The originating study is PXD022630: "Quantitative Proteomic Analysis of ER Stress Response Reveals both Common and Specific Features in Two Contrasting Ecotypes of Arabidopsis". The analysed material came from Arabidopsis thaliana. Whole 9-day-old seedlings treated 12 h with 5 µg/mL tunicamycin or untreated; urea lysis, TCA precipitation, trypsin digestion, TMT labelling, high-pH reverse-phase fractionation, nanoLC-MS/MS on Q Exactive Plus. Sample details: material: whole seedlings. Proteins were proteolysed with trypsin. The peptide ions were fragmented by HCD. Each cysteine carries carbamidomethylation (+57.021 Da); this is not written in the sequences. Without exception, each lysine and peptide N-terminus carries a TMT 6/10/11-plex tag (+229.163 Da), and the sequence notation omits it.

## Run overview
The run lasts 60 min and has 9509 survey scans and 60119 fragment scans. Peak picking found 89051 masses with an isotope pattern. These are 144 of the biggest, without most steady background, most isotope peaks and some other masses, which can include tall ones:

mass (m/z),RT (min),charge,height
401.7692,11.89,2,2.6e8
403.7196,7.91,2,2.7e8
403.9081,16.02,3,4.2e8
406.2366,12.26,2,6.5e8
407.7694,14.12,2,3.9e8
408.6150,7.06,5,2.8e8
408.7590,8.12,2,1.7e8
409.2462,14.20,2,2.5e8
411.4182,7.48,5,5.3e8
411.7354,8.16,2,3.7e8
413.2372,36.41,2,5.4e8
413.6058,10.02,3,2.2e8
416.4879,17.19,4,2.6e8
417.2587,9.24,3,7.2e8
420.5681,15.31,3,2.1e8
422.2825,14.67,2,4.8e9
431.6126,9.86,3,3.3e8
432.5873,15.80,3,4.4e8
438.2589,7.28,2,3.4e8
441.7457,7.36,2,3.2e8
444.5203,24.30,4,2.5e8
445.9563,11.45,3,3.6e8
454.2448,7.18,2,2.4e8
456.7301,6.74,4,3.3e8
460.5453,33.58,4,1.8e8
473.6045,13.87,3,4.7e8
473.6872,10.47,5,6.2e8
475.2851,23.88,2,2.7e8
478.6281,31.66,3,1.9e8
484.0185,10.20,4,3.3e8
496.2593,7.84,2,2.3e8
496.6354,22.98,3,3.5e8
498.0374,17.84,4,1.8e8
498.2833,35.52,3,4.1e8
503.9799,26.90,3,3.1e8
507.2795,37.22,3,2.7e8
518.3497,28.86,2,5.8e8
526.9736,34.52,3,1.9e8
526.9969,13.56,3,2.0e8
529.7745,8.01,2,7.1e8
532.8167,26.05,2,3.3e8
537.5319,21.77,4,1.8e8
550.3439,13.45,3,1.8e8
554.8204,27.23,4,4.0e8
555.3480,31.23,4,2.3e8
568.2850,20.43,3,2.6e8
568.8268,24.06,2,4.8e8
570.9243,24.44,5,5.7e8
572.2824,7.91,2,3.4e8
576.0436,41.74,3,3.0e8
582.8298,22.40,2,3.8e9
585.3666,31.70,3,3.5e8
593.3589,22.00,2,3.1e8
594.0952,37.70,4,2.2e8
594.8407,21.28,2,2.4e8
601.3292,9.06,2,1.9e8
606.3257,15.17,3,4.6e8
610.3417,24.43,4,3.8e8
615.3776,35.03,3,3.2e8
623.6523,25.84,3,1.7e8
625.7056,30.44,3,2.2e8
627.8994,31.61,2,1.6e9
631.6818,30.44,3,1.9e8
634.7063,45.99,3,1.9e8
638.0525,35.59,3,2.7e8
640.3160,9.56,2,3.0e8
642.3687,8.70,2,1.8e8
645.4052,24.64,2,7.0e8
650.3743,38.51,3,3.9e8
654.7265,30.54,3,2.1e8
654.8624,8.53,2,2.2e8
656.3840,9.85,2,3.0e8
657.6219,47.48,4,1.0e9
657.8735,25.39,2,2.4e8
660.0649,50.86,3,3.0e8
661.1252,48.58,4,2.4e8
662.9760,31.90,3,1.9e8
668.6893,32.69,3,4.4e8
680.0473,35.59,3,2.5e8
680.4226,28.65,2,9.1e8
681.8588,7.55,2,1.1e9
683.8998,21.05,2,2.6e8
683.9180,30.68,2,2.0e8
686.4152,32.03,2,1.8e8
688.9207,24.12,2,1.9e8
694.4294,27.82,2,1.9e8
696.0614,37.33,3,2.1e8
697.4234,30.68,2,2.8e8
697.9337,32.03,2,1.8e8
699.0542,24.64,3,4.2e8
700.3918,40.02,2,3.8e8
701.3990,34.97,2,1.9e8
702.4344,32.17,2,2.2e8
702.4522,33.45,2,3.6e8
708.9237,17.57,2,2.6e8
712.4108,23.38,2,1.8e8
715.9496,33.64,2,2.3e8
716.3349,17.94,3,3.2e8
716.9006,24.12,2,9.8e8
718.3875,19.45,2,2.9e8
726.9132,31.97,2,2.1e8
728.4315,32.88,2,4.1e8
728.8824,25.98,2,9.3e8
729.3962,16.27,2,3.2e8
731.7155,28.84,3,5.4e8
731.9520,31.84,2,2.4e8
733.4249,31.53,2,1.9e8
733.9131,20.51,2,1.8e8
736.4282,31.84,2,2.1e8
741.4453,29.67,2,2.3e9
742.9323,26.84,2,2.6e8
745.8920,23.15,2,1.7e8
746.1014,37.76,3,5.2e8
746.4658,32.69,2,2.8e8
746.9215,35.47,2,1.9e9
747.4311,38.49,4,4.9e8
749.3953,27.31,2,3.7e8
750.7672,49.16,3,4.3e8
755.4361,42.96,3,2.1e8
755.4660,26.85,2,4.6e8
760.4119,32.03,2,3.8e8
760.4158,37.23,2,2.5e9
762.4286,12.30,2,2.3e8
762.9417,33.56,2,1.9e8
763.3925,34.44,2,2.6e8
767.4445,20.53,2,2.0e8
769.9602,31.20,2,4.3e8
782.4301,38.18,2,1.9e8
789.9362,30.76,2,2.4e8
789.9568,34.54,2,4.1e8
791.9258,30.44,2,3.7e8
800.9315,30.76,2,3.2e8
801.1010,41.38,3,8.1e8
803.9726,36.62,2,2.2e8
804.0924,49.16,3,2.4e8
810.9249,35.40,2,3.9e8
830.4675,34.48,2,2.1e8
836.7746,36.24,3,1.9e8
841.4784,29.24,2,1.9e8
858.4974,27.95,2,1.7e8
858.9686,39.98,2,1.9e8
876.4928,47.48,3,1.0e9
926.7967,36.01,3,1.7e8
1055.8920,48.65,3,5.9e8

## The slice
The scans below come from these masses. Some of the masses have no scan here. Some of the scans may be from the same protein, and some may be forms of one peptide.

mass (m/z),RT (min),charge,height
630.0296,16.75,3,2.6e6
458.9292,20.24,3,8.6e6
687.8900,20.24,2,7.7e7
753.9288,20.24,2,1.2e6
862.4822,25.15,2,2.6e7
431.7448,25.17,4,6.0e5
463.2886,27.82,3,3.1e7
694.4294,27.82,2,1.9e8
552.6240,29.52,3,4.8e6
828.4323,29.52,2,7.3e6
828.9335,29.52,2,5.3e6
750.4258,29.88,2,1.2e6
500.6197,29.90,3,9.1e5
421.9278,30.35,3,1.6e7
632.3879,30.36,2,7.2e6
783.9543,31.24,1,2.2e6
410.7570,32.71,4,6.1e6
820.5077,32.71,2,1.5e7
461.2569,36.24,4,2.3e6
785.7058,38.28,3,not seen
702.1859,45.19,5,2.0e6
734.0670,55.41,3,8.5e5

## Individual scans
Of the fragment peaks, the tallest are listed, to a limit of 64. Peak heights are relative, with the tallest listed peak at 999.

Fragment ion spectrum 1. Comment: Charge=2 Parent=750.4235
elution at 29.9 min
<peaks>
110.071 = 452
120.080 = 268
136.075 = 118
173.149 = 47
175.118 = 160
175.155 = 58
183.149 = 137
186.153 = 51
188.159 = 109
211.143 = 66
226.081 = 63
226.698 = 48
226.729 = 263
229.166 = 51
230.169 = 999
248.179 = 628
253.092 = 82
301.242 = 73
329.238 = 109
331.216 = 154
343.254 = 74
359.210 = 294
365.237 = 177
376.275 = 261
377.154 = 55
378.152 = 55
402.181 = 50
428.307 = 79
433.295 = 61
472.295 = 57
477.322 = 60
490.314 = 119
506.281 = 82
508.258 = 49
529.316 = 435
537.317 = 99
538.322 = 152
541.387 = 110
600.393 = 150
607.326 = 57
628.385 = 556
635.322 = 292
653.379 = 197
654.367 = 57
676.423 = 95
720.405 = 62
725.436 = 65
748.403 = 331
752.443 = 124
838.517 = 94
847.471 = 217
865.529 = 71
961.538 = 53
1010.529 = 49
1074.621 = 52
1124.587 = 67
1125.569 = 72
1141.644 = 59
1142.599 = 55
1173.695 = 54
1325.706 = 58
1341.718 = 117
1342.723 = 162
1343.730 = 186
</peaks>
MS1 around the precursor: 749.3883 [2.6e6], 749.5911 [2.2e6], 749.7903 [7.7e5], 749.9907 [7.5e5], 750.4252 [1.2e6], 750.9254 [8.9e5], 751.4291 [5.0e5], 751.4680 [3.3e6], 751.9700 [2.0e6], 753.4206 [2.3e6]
Proposed sequence: EFELVYNK
Probability correct: 0.99
Competing matches: none
Peak assignments: {"y(1)": 376.275, "y(2)": 490.314, "y(3)": 653.379, "y(4)": 752.443, "y(5)": 865.529, "y(7)": 1141.644, "b(1)": 359.210, "b(2)": 506.281, "b(3)": 635.322, "b(4)": 748.403, "b(5)": 847.471, "b(6)": 1010.529, "b(7)": 1124.587, "a(1)": 331.216, "a(3)": 607.326, "a(4)": 720.405, "imm(F)": 120.080, "imm(Y)": 136.075, "tag ion": 230.169}

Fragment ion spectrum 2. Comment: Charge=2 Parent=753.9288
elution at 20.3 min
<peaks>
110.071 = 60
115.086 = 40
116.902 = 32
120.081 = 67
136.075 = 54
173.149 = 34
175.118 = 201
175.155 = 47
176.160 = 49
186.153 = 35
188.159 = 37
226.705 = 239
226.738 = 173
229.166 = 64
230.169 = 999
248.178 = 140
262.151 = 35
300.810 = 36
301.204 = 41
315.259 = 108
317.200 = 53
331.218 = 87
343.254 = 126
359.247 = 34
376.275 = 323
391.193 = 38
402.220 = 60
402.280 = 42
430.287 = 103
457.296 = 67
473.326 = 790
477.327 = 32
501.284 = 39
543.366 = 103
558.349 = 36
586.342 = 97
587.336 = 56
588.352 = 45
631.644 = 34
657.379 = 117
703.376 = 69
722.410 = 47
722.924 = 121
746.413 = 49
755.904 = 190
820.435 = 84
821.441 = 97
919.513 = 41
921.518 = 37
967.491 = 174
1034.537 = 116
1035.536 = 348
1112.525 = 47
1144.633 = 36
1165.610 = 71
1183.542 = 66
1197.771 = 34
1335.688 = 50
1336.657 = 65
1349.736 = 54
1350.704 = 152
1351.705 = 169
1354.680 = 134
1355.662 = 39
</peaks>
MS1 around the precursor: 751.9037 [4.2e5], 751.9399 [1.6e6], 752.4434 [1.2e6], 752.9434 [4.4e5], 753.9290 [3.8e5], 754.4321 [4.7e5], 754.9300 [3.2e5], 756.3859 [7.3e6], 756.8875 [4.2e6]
Proposed sequence: INEAYVDPK
Probability correct: 0.99
Competing matches: none
Peak assignments: {"y(1)": 376.275, "y(2)": 473.326, "y(3)": 588.352, "y(6)": 921.518, "b(1)": 343.254, "b(2)": 457.296, "b(3)": 586.342, "b(4)": 657.379, "b(5)": 820.435, "b(6)": 919.513, "b(7)": 1034.537, "y(1)-NH3": 359.247, "a(1)": 315.259, "a(3)": 558.349, "imm(Y)": 136.075, "tag ion": 230.169, "b(3) isotope": 587.336}

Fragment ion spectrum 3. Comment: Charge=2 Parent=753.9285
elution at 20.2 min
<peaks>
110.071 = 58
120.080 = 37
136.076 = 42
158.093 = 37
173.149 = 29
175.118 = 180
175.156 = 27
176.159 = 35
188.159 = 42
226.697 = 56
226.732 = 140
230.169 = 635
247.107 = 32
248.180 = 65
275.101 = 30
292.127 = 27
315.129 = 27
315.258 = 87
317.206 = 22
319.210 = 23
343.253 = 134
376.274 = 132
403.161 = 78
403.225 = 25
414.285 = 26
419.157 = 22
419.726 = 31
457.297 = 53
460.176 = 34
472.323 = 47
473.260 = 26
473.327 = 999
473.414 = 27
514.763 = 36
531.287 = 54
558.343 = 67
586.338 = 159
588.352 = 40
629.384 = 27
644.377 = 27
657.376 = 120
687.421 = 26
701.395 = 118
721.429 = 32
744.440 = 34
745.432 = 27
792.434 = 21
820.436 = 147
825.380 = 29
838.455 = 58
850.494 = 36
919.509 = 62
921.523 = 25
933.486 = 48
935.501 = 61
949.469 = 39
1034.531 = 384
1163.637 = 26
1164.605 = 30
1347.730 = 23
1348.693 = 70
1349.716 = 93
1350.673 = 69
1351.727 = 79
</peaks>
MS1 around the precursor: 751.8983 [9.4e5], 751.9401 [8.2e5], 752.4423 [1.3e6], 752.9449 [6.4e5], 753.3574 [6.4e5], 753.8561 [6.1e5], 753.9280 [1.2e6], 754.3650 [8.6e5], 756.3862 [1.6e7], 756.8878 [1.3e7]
The same precursor as scan 2 and at about the same time. Shared peaks include that scan's b(4), b(5), b(6), b(7), y(1), y(2), y(3) and y(6).
Proposed sequence: INEAYVDPK
Probability correct: 0.99
Competing matches: none
Peak assignments: {"y(1)": 376.274, "y(2)": 473.327, "y(3)": 588.352, "y(4)": 687.421, "y(6)": 921.523, "y(8)": 1164.605, "b(1)": 343.253, "b(2)": 457.297, "b(3)": 586.338, "b(4)": 657.376, "b(5)": 820.436, "b(6)": 919.509, "b(7)": 1034.531, "a(1)": 315.258, "a(3)": 558.343, "a(4)": 629.384, "a(5)": 792.434, "int NEA": 315.129, "imm(Y)": 136.076, "tag ion": 230.169}

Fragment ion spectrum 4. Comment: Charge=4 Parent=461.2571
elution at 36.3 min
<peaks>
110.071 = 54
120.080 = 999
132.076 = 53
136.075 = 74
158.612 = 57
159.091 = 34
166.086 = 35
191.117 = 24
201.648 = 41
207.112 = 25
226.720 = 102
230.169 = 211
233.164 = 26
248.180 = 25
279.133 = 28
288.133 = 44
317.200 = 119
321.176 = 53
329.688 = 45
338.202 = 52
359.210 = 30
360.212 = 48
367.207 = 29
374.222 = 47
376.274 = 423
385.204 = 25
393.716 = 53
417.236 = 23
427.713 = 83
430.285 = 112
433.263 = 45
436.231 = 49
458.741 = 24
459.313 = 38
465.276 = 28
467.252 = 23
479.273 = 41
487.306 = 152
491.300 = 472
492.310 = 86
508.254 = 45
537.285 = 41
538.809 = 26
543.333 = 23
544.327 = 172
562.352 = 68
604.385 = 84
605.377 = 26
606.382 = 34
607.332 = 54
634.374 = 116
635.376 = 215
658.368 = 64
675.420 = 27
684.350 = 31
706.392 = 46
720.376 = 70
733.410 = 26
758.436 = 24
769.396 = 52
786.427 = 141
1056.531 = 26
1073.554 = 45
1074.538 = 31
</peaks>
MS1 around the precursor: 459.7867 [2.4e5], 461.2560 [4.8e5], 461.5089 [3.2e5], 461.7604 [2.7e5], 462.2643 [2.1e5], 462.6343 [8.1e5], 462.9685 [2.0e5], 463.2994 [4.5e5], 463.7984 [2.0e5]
Proposed sequence: SLNNQFASFIDK
Probability correct: 0.99
Competing matches: none
Peak assignments: {"y(1)": 376.274, "y(2)": 491.300, "y(3)": 604.385, "b(1)": 317.200, "b(2)": 430.285, "b(3)": 544.327, "b(4)": 658.368, "b(5)": 786.427, "b(5)-NH3": 769.396, "b(8)-H2O": 1073.554, "b(8)-NH3": 1074.538, "a(5)": 758.436, "imm(F)": 120.080, "tag ion": 230.169, "y(2) isotope": 492.310}

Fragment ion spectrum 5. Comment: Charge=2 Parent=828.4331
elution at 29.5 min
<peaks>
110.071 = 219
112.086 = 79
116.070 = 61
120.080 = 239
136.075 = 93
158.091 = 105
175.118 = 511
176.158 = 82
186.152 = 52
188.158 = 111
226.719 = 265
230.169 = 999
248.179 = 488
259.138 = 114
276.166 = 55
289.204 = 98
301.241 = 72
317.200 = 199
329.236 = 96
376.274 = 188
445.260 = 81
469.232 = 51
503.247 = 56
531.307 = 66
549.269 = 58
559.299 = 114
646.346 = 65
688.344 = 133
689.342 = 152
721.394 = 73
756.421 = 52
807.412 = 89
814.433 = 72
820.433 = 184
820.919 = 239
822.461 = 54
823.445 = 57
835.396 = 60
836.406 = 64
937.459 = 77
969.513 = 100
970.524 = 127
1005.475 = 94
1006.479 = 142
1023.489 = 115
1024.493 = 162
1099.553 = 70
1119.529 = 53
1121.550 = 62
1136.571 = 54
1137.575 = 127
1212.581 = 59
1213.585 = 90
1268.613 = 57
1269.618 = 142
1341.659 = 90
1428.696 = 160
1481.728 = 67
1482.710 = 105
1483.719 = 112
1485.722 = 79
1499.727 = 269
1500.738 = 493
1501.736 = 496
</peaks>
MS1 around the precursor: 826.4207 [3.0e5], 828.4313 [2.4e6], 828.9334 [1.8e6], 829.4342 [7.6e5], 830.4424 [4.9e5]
Proposed sequence: SQNEFTSIMLTR
Probability correct: 0.99
Competing matches: none
Peak assignments: {"y(1)": 175.118, "y(2)": 276.166, "b(1)": 317.200, "b(2)": 445.260, "b(3)": 559.299, "b(4)": 688.344, "b(5)": 835.396, "b(7)": 1023.489, "b(8)": 1136.571, "b(11)": 1481.728, "y(1)-NH3": 158.091, "y(2)-NH3": 259.138, "b(7)-H2O": 1005.475, "b(7)-NH3": 1006.479, "b(8)-NH3": 1119.529, "a(1)": 289.204, "a(3)": 531.307, "a(5)": 807.412, "imm(R-NH3)": 112.086, "imm(F)": 120.080, "tag ion": 230.169, "b(5) isotope": 836.406, "b(11) isotope": 1482.710, "b(11) 2nd isotope": 1483.719}

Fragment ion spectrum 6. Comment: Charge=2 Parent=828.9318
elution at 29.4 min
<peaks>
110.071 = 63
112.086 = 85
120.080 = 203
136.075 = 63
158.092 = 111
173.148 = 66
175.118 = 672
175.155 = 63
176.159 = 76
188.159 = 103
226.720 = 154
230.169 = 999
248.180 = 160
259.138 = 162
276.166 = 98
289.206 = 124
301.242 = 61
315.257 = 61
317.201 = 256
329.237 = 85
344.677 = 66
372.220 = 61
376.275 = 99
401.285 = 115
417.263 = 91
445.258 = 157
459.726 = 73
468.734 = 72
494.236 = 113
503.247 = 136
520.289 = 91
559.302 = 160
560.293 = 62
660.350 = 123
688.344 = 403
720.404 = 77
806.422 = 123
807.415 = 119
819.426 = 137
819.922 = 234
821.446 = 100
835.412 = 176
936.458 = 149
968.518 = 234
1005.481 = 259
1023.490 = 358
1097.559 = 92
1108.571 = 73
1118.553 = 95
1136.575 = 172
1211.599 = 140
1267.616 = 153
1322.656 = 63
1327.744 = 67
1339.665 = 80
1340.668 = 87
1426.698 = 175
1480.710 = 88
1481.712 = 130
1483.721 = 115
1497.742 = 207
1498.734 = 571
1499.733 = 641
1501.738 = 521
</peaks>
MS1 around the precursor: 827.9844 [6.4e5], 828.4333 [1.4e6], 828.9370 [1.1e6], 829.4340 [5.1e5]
Proposed sequence: SQNEFTSIMLTR as its M+1 isotope
Probability correct: 0.99
Competing matches: none
Peak assignments: {"y(1)": 175.118, "y(2)": 276.166, "y(4)": 520.289, "y(6)": 720.404, "y(7)": 821.446, "y(8)": 968.518, "y(9)": 1097.559, "y(10)": 1211.599, "y(11)": 1339.665, "b(1)": 317.201, "b(2)": 445.258, "b(3)": 559.302, "b(4)": 688.344, "b(5)": 835.412, "b(6)": 936.458, "b(7)": 1023.490, "b(8)": 1136.575, "b(9)": 1267.616, "y(1)-NH3": 158.092, "y(2)-NH3": 259.138, "y(3)-NH3": 372.220, "b(7)-H2O": 1005.481, "b(8)-H2O": 1118.553, "a(1)": 289.206, "a(2)": 417.263, "a(4)": 660.350, "a(5)": 807.415, "a(8)": 1108.571, "precursor-H2O 2+": 819.426, "precursor-NH3 2+": 819.922, "imm(R-NH3)": 112.086, "imm(F)": 120.080, "tag ion": 230.169, "y(11) isotope": 1340.668}

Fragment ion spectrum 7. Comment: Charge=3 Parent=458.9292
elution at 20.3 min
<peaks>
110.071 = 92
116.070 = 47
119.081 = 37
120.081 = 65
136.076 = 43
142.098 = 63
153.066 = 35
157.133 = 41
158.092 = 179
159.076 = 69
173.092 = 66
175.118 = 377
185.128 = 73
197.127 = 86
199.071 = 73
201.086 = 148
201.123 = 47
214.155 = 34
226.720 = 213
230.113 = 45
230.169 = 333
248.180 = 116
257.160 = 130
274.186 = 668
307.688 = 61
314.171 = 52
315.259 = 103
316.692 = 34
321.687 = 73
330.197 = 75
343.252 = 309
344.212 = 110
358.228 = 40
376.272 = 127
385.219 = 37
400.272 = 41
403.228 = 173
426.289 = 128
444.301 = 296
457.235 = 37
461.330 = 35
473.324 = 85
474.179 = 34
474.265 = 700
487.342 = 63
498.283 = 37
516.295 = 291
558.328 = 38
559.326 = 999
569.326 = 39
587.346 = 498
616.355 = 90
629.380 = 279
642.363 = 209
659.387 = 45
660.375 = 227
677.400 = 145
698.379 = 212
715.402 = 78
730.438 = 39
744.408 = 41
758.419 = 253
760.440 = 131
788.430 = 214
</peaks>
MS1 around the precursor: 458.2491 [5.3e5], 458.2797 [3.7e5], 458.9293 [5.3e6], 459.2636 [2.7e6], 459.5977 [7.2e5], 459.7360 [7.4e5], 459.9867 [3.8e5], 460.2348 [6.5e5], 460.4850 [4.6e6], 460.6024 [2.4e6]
Proposed sequence: LTDTQLAEVR
Probability correct: 0.99
Competing matches: none
Peak assignments: {"y(1)": 175.118, "y(2)": 274.186, "y(3)": 403.228, "y(4)": 474.265, "y(5)": 587.346, "y(6)": 715.402, "b(1)": 343.252, "b(2)": 444.301, "b(3)": 559.326, "b(4)": 660.375, "b(5)": 788.430, "y(1)-NH3": 158.092, "y(2)-NH3": 257.160, "y(3)-H2O": 385.219, "y(4)-NH3": 457.235, "y(6)-NH3": 698.379, "b(2)-H2O": 426.289, "b(4)-H2O": 642.363, "a(1)": 315.259, "a(5)": 760.440, "int LA-CO": 157.133, "int AE-CO": 173.092, "int LA": 185.128, "int AE": 201.086, "int TQ": 230.113, "int LAE": 314.171, "tag ion": 230.169}

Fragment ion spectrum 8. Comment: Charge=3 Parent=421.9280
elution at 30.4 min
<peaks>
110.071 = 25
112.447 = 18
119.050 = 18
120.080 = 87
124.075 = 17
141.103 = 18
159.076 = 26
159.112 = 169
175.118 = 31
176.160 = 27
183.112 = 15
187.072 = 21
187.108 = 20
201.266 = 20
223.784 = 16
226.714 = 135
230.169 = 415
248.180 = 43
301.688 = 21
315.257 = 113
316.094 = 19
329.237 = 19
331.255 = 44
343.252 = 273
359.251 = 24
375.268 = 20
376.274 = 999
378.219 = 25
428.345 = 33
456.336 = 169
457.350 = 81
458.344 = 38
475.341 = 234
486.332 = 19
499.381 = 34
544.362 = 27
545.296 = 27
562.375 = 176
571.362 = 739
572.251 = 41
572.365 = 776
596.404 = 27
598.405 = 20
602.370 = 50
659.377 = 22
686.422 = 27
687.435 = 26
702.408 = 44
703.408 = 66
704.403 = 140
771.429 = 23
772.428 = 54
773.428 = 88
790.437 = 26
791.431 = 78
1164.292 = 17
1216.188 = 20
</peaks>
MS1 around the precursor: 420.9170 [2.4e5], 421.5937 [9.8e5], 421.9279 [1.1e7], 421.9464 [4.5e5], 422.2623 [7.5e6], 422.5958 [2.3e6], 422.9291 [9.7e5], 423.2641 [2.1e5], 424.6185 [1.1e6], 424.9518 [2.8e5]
Proposed sequence: LIDMSVK
Probability correct: 0.99
Competing matches: none
Peak assignments: {"y(1)": 376.274, "y(2)": 475.341, "y(3)": 562.375, "b(1)": 343.252, "b(2)": 456.336, "b(3)": 571.362, "b(4)": 702.408, "y(1)-NH3": 359.251, "y(3)-H2O": 544.362, "b(5)-H2O": 771.429, "a(1)": 315.257, "a(2)": 428.345, "int SV-CO": 159.112, "int SV": 187.108, "tag ion": 230.169}

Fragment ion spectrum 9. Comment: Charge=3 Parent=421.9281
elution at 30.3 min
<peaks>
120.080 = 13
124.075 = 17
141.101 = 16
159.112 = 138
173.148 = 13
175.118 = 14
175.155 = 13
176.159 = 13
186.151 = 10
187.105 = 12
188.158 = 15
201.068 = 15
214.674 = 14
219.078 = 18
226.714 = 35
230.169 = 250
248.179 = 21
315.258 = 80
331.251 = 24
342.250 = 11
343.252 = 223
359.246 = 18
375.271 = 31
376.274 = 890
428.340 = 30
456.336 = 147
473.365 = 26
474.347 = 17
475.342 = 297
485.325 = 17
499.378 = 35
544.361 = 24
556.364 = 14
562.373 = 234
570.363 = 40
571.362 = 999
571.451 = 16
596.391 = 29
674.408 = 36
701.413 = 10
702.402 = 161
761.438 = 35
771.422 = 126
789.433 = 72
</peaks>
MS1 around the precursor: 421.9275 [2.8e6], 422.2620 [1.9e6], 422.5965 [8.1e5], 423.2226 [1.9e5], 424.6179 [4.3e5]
Same precursor as scan 8 and at about the same time. Shared peaks include scan 8's b(1), b(2), b(3), b(4), y(1), y(2) and y(3).
Proposed sequence: LIDMSVK
Probability correct: 0.99
Competing matches: none
Peak assignments: {"y(1)": 376.274, "y(2)": 475.342, "y(3)": 562.373, "b(1)": 343.252, "b(2)": 456.336, "b(3)": 571.362, "b(4)": 702.402, "b(5)": 789.433, "y(1)-NH3": 359.246, "y(3)-H2O": 544.361, "b(5)-H2O": 771.422, "a(1)": 315.258, "a(2)": 428.340, "a(4)": 674.408, "a(5)": 761.438, "int SV-CO": 159.112, "int SV": 187.105, "int MS-H2O": 201.068, "int MS": 219.078, "tag ion": 230.169}

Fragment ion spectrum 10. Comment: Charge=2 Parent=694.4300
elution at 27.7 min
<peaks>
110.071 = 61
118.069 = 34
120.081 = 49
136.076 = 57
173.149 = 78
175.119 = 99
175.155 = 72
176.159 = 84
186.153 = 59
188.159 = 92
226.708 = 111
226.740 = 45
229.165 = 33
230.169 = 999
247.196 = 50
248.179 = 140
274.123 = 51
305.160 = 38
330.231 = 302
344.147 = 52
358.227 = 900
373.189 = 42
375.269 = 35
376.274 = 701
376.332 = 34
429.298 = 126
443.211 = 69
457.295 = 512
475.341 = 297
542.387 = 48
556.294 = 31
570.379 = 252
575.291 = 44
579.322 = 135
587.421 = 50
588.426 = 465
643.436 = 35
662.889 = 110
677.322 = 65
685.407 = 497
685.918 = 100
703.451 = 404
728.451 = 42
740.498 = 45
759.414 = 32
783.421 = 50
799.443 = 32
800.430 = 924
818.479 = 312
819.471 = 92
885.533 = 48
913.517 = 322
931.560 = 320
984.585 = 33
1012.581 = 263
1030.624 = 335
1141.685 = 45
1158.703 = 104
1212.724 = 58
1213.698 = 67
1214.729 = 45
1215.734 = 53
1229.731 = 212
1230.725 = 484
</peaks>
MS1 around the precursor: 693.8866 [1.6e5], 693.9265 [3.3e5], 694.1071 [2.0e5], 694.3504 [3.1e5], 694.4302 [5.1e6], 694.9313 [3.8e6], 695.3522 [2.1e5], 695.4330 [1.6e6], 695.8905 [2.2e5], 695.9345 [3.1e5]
Proposed sequence: QVIDDIVK
Probability correct: 0.99
Competing matches: none
Peak assignments: {"y(1)": 376.274, "y(2)": 475.341, "y(3)": 588.426, "y(4)": 703.451, "y(5)": 818.479, "y(6)": 931.560, "y(7)": 1030.624, "b(1)": 358.227, "b(2)": 457.295, "b(3)": 570.379, "b(4)": 685.407, "b(5)": 800.430, "b(6)": 913.517, "b(7)": 1012.581, "a(1)": 330.231, "a(2)": 429.298, "a(3)": 542.387, "a(7)": 984.585, "precursor-NH3 2+": 685.918, "int IDD": 344.147, "int VIDD": 443.211, "tag ion": 230.169, "y(5) isotope": 819.471}

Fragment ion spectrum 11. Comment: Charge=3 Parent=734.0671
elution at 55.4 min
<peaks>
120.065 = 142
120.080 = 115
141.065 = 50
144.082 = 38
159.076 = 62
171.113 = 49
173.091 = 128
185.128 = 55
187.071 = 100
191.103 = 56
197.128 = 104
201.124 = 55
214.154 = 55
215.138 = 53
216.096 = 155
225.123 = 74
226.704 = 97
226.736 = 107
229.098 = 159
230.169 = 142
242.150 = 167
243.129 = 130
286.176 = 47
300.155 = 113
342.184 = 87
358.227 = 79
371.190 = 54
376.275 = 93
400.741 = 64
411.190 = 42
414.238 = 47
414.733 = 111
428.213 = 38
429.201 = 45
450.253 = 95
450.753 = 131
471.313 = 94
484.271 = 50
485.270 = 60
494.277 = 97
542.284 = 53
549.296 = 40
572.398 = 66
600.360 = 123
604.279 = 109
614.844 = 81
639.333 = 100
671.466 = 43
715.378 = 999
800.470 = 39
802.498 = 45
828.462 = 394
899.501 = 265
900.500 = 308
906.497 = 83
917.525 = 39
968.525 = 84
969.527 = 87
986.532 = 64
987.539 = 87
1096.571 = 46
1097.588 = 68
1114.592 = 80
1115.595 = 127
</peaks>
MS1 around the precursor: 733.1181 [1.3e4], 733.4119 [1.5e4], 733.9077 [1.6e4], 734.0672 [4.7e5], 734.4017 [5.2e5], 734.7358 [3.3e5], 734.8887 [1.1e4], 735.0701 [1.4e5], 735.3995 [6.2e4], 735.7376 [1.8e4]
Proposed sequence: QLEDIASQLELGEIQLAT
Probability correct: 0.99
Competing matches: none
Peak assignments: {"y(1)": 120.065, "y(2)": 191.103, "b(1)": 358.227, "b(2)": 471.313, "b(3)": 600.360, "b(4)": 715.378, "b(5)": 828.462, "b(6)": 899.501, "b(7)": 986.532, "b(8)": 1114.592, "y(2)-H2O": 173.091, "y(3)-H2O": 286.176, "y(4)-H2O": 414.238, "b(7)-H2O": 968.525, "b(8)-H2O": 1096.571, "a(5)": 800.470, "int AS-H2O": 141.065, "int AS": 159.076, "int LG": 171.113, "int IA": 185.128, "int GE": 187.071, "int QL-CO": 214.154, "int LE-CO": 215.138, "int SQ": 216.096, "int LE-H2O": 225.123, "int QL": 242.150, "int LE": 243.129, "int DIA": 300.155, "int QLE": 371.190, "int GEIQ": 428.213, "int EDIA": 429.201, "int QLEL": 484.271, "tag ion": 230.169, "b(7)-H2O isotope": 969.527}

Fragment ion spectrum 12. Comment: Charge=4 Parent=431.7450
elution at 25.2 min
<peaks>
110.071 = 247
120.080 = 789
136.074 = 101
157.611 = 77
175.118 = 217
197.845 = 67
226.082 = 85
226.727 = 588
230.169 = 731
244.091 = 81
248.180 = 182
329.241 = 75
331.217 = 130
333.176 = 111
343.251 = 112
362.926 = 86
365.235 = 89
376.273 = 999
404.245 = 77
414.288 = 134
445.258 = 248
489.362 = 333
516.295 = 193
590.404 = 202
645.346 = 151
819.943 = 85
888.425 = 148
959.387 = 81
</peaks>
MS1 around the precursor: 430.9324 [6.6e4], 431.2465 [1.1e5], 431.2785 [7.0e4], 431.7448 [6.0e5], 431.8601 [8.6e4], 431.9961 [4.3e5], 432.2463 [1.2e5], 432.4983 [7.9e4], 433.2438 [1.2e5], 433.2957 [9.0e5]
Proposed sequence: TNAENEFVTIK
Probability correct: 0.99
Competing matches: none
Peak assignments: {"y(1)": 376.273, "y(2)": 489.362, "y(3)": 590.404, "b(1)": 331.217, "b(2)": 445.258, "b(3)": 516.295, "b(4)": 645.346, "b(6)": 888.425, "int EN-H2O": 226.082, "int EN": 244.091, "imm(F)": 120.080, "tag ion": 230.169}

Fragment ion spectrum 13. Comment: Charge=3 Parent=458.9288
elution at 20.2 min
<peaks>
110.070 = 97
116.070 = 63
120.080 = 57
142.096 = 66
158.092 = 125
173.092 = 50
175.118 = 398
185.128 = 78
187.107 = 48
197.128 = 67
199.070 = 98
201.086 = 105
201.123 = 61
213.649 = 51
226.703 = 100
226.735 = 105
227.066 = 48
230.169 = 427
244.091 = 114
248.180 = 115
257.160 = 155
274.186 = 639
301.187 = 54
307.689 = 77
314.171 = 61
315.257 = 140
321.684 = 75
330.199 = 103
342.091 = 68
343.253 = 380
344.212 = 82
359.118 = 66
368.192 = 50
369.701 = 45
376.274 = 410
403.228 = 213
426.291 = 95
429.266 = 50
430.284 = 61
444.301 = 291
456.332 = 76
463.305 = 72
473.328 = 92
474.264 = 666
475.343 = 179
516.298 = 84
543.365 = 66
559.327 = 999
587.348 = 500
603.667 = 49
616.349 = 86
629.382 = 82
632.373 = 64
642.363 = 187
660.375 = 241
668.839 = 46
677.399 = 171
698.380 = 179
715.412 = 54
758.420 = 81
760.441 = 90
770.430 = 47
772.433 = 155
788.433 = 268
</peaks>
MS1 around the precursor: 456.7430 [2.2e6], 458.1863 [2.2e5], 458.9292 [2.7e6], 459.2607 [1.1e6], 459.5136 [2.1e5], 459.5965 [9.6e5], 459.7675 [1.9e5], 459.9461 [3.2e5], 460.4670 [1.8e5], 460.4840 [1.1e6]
The same precursor as scan 7 and at about the same time. Recurring here: that scan's b(4), b(5), y(1), y(2), y(3), y(4), y(5) and y(6).
Proposed sequence: LTDTQLAEVR
Probability correct: 0.99
Competing matches: none
Peak assignments: {"y(1)": 175.118, "y(2)": 274.186, "y(3)": 403.228, "y(4)": 474.264, "y(5)": 587.348, "y(6)": 715.412, "b(1)": 343.253, "b(2)": 444.301, "b(3)": 559.327, "b(4)": 660.375, "b(5)": 788.433, "y(1)-NH3": 158.092, "y(2)-NH3": 257.160, "y(6)-NH3": 698.380, "b(2)-H2O": 426.291, "b(4)-H2O": 642.363, "a(1)": 315.257, "a(4)": 632.373, "a(5)": 760.441, "int AE-CO": 173.092, "int LA": 185.128, "int AE": 201.086, "int LAE": 314.171, "tag ion": 230.169}

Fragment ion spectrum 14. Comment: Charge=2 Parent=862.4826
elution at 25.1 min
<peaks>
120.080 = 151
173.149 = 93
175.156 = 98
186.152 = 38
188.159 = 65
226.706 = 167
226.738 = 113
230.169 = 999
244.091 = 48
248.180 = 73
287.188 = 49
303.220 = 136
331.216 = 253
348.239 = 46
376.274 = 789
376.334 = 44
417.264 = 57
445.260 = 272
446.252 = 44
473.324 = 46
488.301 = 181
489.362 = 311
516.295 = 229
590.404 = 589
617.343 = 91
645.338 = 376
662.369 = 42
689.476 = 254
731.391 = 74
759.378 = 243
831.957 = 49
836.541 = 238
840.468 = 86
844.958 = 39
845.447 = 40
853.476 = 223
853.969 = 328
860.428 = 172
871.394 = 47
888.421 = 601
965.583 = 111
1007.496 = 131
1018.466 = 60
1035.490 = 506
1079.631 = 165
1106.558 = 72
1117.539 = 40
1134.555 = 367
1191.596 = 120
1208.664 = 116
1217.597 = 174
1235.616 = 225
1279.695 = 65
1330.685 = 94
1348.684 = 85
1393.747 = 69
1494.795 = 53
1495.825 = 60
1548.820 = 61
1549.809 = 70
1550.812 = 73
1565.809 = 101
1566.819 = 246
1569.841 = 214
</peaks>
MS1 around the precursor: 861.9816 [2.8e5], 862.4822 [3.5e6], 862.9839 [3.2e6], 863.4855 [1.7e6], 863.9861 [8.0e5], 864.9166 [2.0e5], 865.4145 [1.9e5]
Same neutral mass as scan 12, at another charge and at about the same time. Shared peaks include scan 12's b(1), b(2), b(3), b(4), b(6), y(1), y(2) and y(3).
Proposed sequence: TNAENEFVTIK
Probability correct: 0.99
Competing matches: none
Peak assignments: {"y(1)": 376.274, "y(2)": 489.362, "y(3)": 590.404, "y(4)": 689.476, "y(5)": 836.541, "y(6)": 965.583, "y(7)": 1079.631, "y(8)": 1208.664, "y(9)": 1279.695, "y(10)": 1393.747, "b(1)": 331.216, "b(2)": 445.260, "b(3)": 516.295, "b(4)": 645.338, "b(5)": 759.378, "b(6)": 888.421, "b(7)": 1035.490, "b(8)": 1134.555, "b(9)": 1235.616, "b(10)": 1348.684, "b(6)-NH3": 871.394, "b(7)-NH3": 1018.466, "b(8)-NH3": 1117.539, "b(9)-H2O": 1217.597, "b(10)-H2O": 1330.685, "a(1)": 303.220, "a(2)": 417.264, "a(3)": 488.301, "a(4)": 617.343, "a(5)": 731.391, "a(6)": 860.428, "a(7)": 1007.496, "a(8)": 1106.558, "precursor-H2O 2+": 853.476, "precursor-NH3 2+": 853.969, "int EN": 244.091, "imm(F)": 120.080, "tag ion": 230.169}

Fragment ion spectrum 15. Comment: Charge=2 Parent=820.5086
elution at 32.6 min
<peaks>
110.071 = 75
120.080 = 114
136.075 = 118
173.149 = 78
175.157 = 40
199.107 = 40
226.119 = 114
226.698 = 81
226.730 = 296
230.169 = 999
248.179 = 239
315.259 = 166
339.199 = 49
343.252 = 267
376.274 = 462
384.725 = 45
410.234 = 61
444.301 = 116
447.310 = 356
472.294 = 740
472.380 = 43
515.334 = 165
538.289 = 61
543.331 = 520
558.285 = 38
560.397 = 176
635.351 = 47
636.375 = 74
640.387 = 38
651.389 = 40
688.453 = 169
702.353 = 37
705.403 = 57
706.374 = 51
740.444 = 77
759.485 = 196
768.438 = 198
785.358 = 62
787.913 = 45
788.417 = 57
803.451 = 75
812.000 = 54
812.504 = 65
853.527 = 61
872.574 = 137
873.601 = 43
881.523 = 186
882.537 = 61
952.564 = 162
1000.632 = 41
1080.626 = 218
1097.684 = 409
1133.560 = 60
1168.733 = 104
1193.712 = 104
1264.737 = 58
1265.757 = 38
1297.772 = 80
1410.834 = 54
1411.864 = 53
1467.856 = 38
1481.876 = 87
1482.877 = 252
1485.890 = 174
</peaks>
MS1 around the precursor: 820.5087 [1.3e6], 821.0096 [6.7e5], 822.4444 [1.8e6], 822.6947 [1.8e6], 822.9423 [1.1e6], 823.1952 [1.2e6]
Proposed sequence: LEAPQLAQIAK
Probability correct: 0.99
Competing matches: none
Peak assignments: {"y(1)": 376.274, "y(2)": 447.310, "y(3)": 560.397, "y(4)": 688.453, "y(5)": 759.485, "y(6)": 872.574, "y(7)": 1000.632, "y(8)": 1097.684, "y(9)": 1168.733, "y(10)": 1297.772, "b(1)": 343.252, "b(2)": 472.294, "b(3)": 543.331, "b(4)": 640.387, "b(5)": 768.438, "b(6)": 881.523, "b(7)": 952.564, "b(8)": 1080.626, "b(9)": 1193.712, "b(10)": 1264.737, "a(1)": 315.259, "a(2)": 444.301, "a(3)": 515.334, "a(5)": 740.444, "a(6)": 853.527, "precursor-NH3 2+": 812.000, "int PQ": 226.119, "int PQL": 339.199, "int APQL": 410.234, "int PQLAQ": 538.289, "int PQLAQI": 651.389, "tag ion": 230.169, "precursor-NH3 2+ isotope": 812.504, "b(6) isotope": 882.537, "b(10) isotope": 1265.757}

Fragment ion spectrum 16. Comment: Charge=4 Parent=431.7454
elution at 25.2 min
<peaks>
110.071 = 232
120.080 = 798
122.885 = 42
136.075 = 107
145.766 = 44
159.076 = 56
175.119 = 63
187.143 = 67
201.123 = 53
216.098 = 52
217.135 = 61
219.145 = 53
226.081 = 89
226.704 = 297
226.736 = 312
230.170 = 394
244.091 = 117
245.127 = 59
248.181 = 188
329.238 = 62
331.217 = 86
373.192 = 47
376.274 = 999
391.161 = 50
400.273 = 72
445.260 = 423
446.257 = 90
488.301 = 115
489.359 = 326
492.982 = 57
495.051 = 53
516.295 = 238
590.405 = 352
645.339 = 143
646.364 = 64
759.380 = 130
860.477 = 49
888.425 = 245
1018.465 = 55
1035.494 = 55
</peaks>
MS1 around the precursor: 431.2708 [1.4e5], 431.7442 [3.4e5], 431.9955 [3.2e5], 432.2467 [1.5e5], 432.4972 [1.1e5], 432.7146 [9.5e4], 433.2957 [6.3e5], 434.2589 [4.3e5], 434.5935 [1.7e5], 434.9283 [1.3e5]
Same precursor as scan 12 and at about the same time. The peaks in common include scan 12's b(1), b(2), b(3), b(4), b(6), y(1), y(2) and y(3).
Proposed sequence: TNAENEFVTIK
Probability correct: 0.99
Competing matches: none
Peak assignments: {"y(1)": 376.274, "y(2)": 489.359, "y(3)": 590.405, "b(1)": 331.217, "b(2)": 445.260, "b(3)": 516.295, "b(4)": 645.339, "b(5)": 759.380, "b(6)": 888.425, "b(7)": 1035.494, "b(7)-NH3": 1018.465, "a(3)": 488.301, "int VT": 201.123, "int EN-CO": 216.098, "int EN-H2O": 226.081, "int EN": 244.091, "int NEF": 391.161, "imm(F)": 120.080, "tag ion": 230.170, "b(2) isotope": 446.257}

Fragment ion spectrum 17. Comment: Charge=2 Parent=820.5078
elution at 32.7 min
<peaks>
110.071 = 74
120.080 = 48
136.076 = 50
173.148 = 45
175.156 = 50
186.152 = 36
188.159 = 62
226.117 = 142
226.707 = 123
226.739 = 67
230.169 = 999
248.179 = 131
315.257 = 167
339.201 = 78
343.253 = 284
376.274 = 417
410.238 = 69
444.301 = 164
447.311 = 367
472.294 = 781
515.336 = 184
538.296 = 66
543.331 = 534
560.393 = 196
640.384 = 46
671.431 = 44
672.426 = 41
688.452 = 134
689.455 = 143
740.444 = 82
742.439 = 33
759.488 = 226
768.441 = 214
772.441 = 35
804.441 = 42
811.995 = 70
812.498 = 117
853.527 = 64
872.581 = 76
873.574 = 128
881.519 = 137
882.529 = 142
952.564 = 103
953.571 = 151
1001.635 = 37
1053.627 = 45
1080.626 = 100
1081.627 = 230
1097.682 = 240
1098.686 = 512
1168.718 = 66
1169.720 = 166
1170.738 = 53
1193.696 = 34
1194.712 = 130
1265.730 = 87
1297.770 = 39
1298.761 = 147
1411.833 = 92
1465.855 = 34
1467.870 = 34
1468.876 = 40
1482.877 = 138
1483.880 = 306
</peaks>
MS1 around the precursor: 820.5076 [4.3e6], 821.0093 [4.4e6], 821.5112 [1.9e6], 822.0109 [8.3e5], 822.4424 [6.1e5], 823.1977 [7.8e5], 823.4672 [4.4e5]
Same precursor as scan 15 and at about the same time. Shared peaks include scan 15's y(2), y(3), y(4), y(5), y(6), y(8), y(9) and y(10).
Proposed sequence: LEAPQLAQIAK
Probability correct: 0.99
Competing matches: none
Peak assignments: {"y(1)": 376.274, "y(2)": 447.311, "y(3)": 560.393, "y(4)": 688.452, "y(5)": 759.488, "y(6)": 872.581, "y(8)": 1097.682, "y(9)": 1168.718, "y(10)": 1297.770, "b(1)": 343.253, "b(2)": 472.294, "b(3)": 543.331, "b(4)": 640.384, "b(5)": 768.441, "b(6)": 881.519, "b(7)": 952.564, "b(8)": 1080.626, "b(9)": 1193.696, "y(4)-NH3": 671.431, "a(1)": 315.257, "a(2)": 444.301, "a(3)": 515.336, "a(5)": 740.444, "a(6)": 853.527, "precursor-NH3 2+": 811.995, "int PQ": 226.117, "int PQL": 339.201, "int APQL": 410.238, "int PQLAQ": 538.296, "tag ion": 230.169, "precursor-NH3 2+ isotope": 812.498, "b(6) isotope": 882.529}

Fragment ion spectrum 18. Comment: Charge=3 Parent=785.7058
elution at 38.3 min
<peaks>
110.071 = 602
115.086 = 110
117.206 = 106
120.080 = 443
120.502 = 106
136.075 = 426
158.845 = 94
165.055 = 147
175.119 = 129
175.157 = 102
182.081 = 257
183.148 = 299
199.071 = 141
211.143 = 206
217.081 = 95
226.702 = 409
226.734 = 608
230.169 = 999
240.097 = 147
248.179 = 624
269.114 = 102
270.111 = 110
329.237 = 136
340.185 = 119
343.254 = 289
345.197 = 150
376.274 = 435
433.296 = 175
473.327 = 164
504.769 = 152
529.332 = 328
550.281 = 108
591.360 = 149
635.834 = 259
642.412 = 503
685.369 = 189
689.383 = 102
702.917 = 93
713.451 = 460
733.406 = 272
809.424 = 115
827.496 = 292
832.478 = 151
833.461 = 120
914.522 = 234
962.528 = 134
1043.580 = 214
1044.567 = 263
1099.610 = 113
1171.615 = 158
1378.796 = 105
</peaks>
Proposed sequence: LWLANSEQPIESNCNTSY
Probability correct: 0.99
Competing matches: none
Peak assignments: {"y(1)": 182.081, "y(2)": 269.114, "b(1)": 343.254, "b(2)": 529.332, "b(3)": 642.412, "b(4)": 713.451, "b(5)": 827.496, "b(6)": 914.522, "b(7)": 1043.580, "b(8)": 1171.615, "int PIE": 340.185, "imm(Y)": 136.075, "tag ion": 230.169, "b(7) isotope": 1044.567}

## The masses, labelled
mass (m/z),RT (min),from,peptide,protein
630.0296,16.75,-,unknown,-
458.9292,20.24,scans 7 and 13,LTDTQLAEVR,ATPD
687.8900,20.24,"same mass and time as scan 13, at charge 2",LTDTQLAEVR,ATPD
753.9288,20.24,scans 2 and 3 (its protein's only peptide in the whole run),INEAYVDPK,CYP59 (rests on one peptide)
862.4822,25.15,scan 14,TNAENEFVTIK,"KRT1 of Homo sapiens (or a close relative), a contaminant"
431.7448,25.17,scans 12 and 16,TNAENEFVTIK,"KRT1 of Homo sapiens (or a close relative), a contaminant"
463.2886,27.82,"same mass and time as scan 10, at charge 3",QVIDDIVK,ATPD
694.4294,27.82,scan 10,QVIDDIVK,ATPD
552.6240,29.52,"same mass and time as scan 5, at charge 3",SQNEFTSIMLTR,hypothetical protein (A0A178W3A8)
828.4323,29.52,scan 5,SQNEFTSIMLTR,hypothetical protein (A0A178W3A8)
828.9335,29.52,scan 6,SQNEFTSIMLTR as its M+1 isotope,hypothetical protein (A0A178W3A8)
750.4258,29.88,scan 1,EFELVYNK,ATPD
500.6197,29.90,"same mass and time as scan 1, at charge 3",EFELVYNK,ATPD
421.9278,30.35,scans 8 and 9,LIDMSVK,ATPD
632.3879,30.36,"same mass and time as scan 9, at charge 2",LIDMSVK,ATPD
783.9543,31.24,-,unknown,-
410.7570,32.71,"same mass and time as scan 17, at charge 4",LEAPQLAQIAK,ATPD
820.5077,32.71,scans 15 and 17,LEAPQLAQIAK,ATPD
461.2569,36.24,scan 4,SLNNQFASFIDK,"KRT1 of Homo sapiens (or a close relative), a contaminant"
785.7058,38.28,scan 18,LWLANSEQPIESNCNTSY,hypothetical protein (A0A178W3A8)
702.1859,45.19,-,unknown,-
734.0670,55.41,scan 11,QLEDIASQLELGEIQLAT,ATPD

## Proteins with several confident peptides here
- Scans 1, 7, 8, 9, 10, 11, 13, 15 and 17: 6 peptides of ATP synthase subunit delta, chloroplastic (ATPD, Q9SSS9). These scans cover residues 104-111, 141-158, 163-173, 209-215 and 217-234 of its 234 residues.
- Scans 4, 12, 14 and 16: 2 peptides of Keratin, type II cytoskeletal 1 (KRT1, P04264, Homo sapiens), a common contaminant. These scans cover residues 186-197 and 278-288 of its 644 residues.
- Scans 5, 6 and 18: 2 peptides of hypothetical protein (At1g27090, A0A178W3A8). These scans cover residues 136-147 and 207-224 of its 420 residues.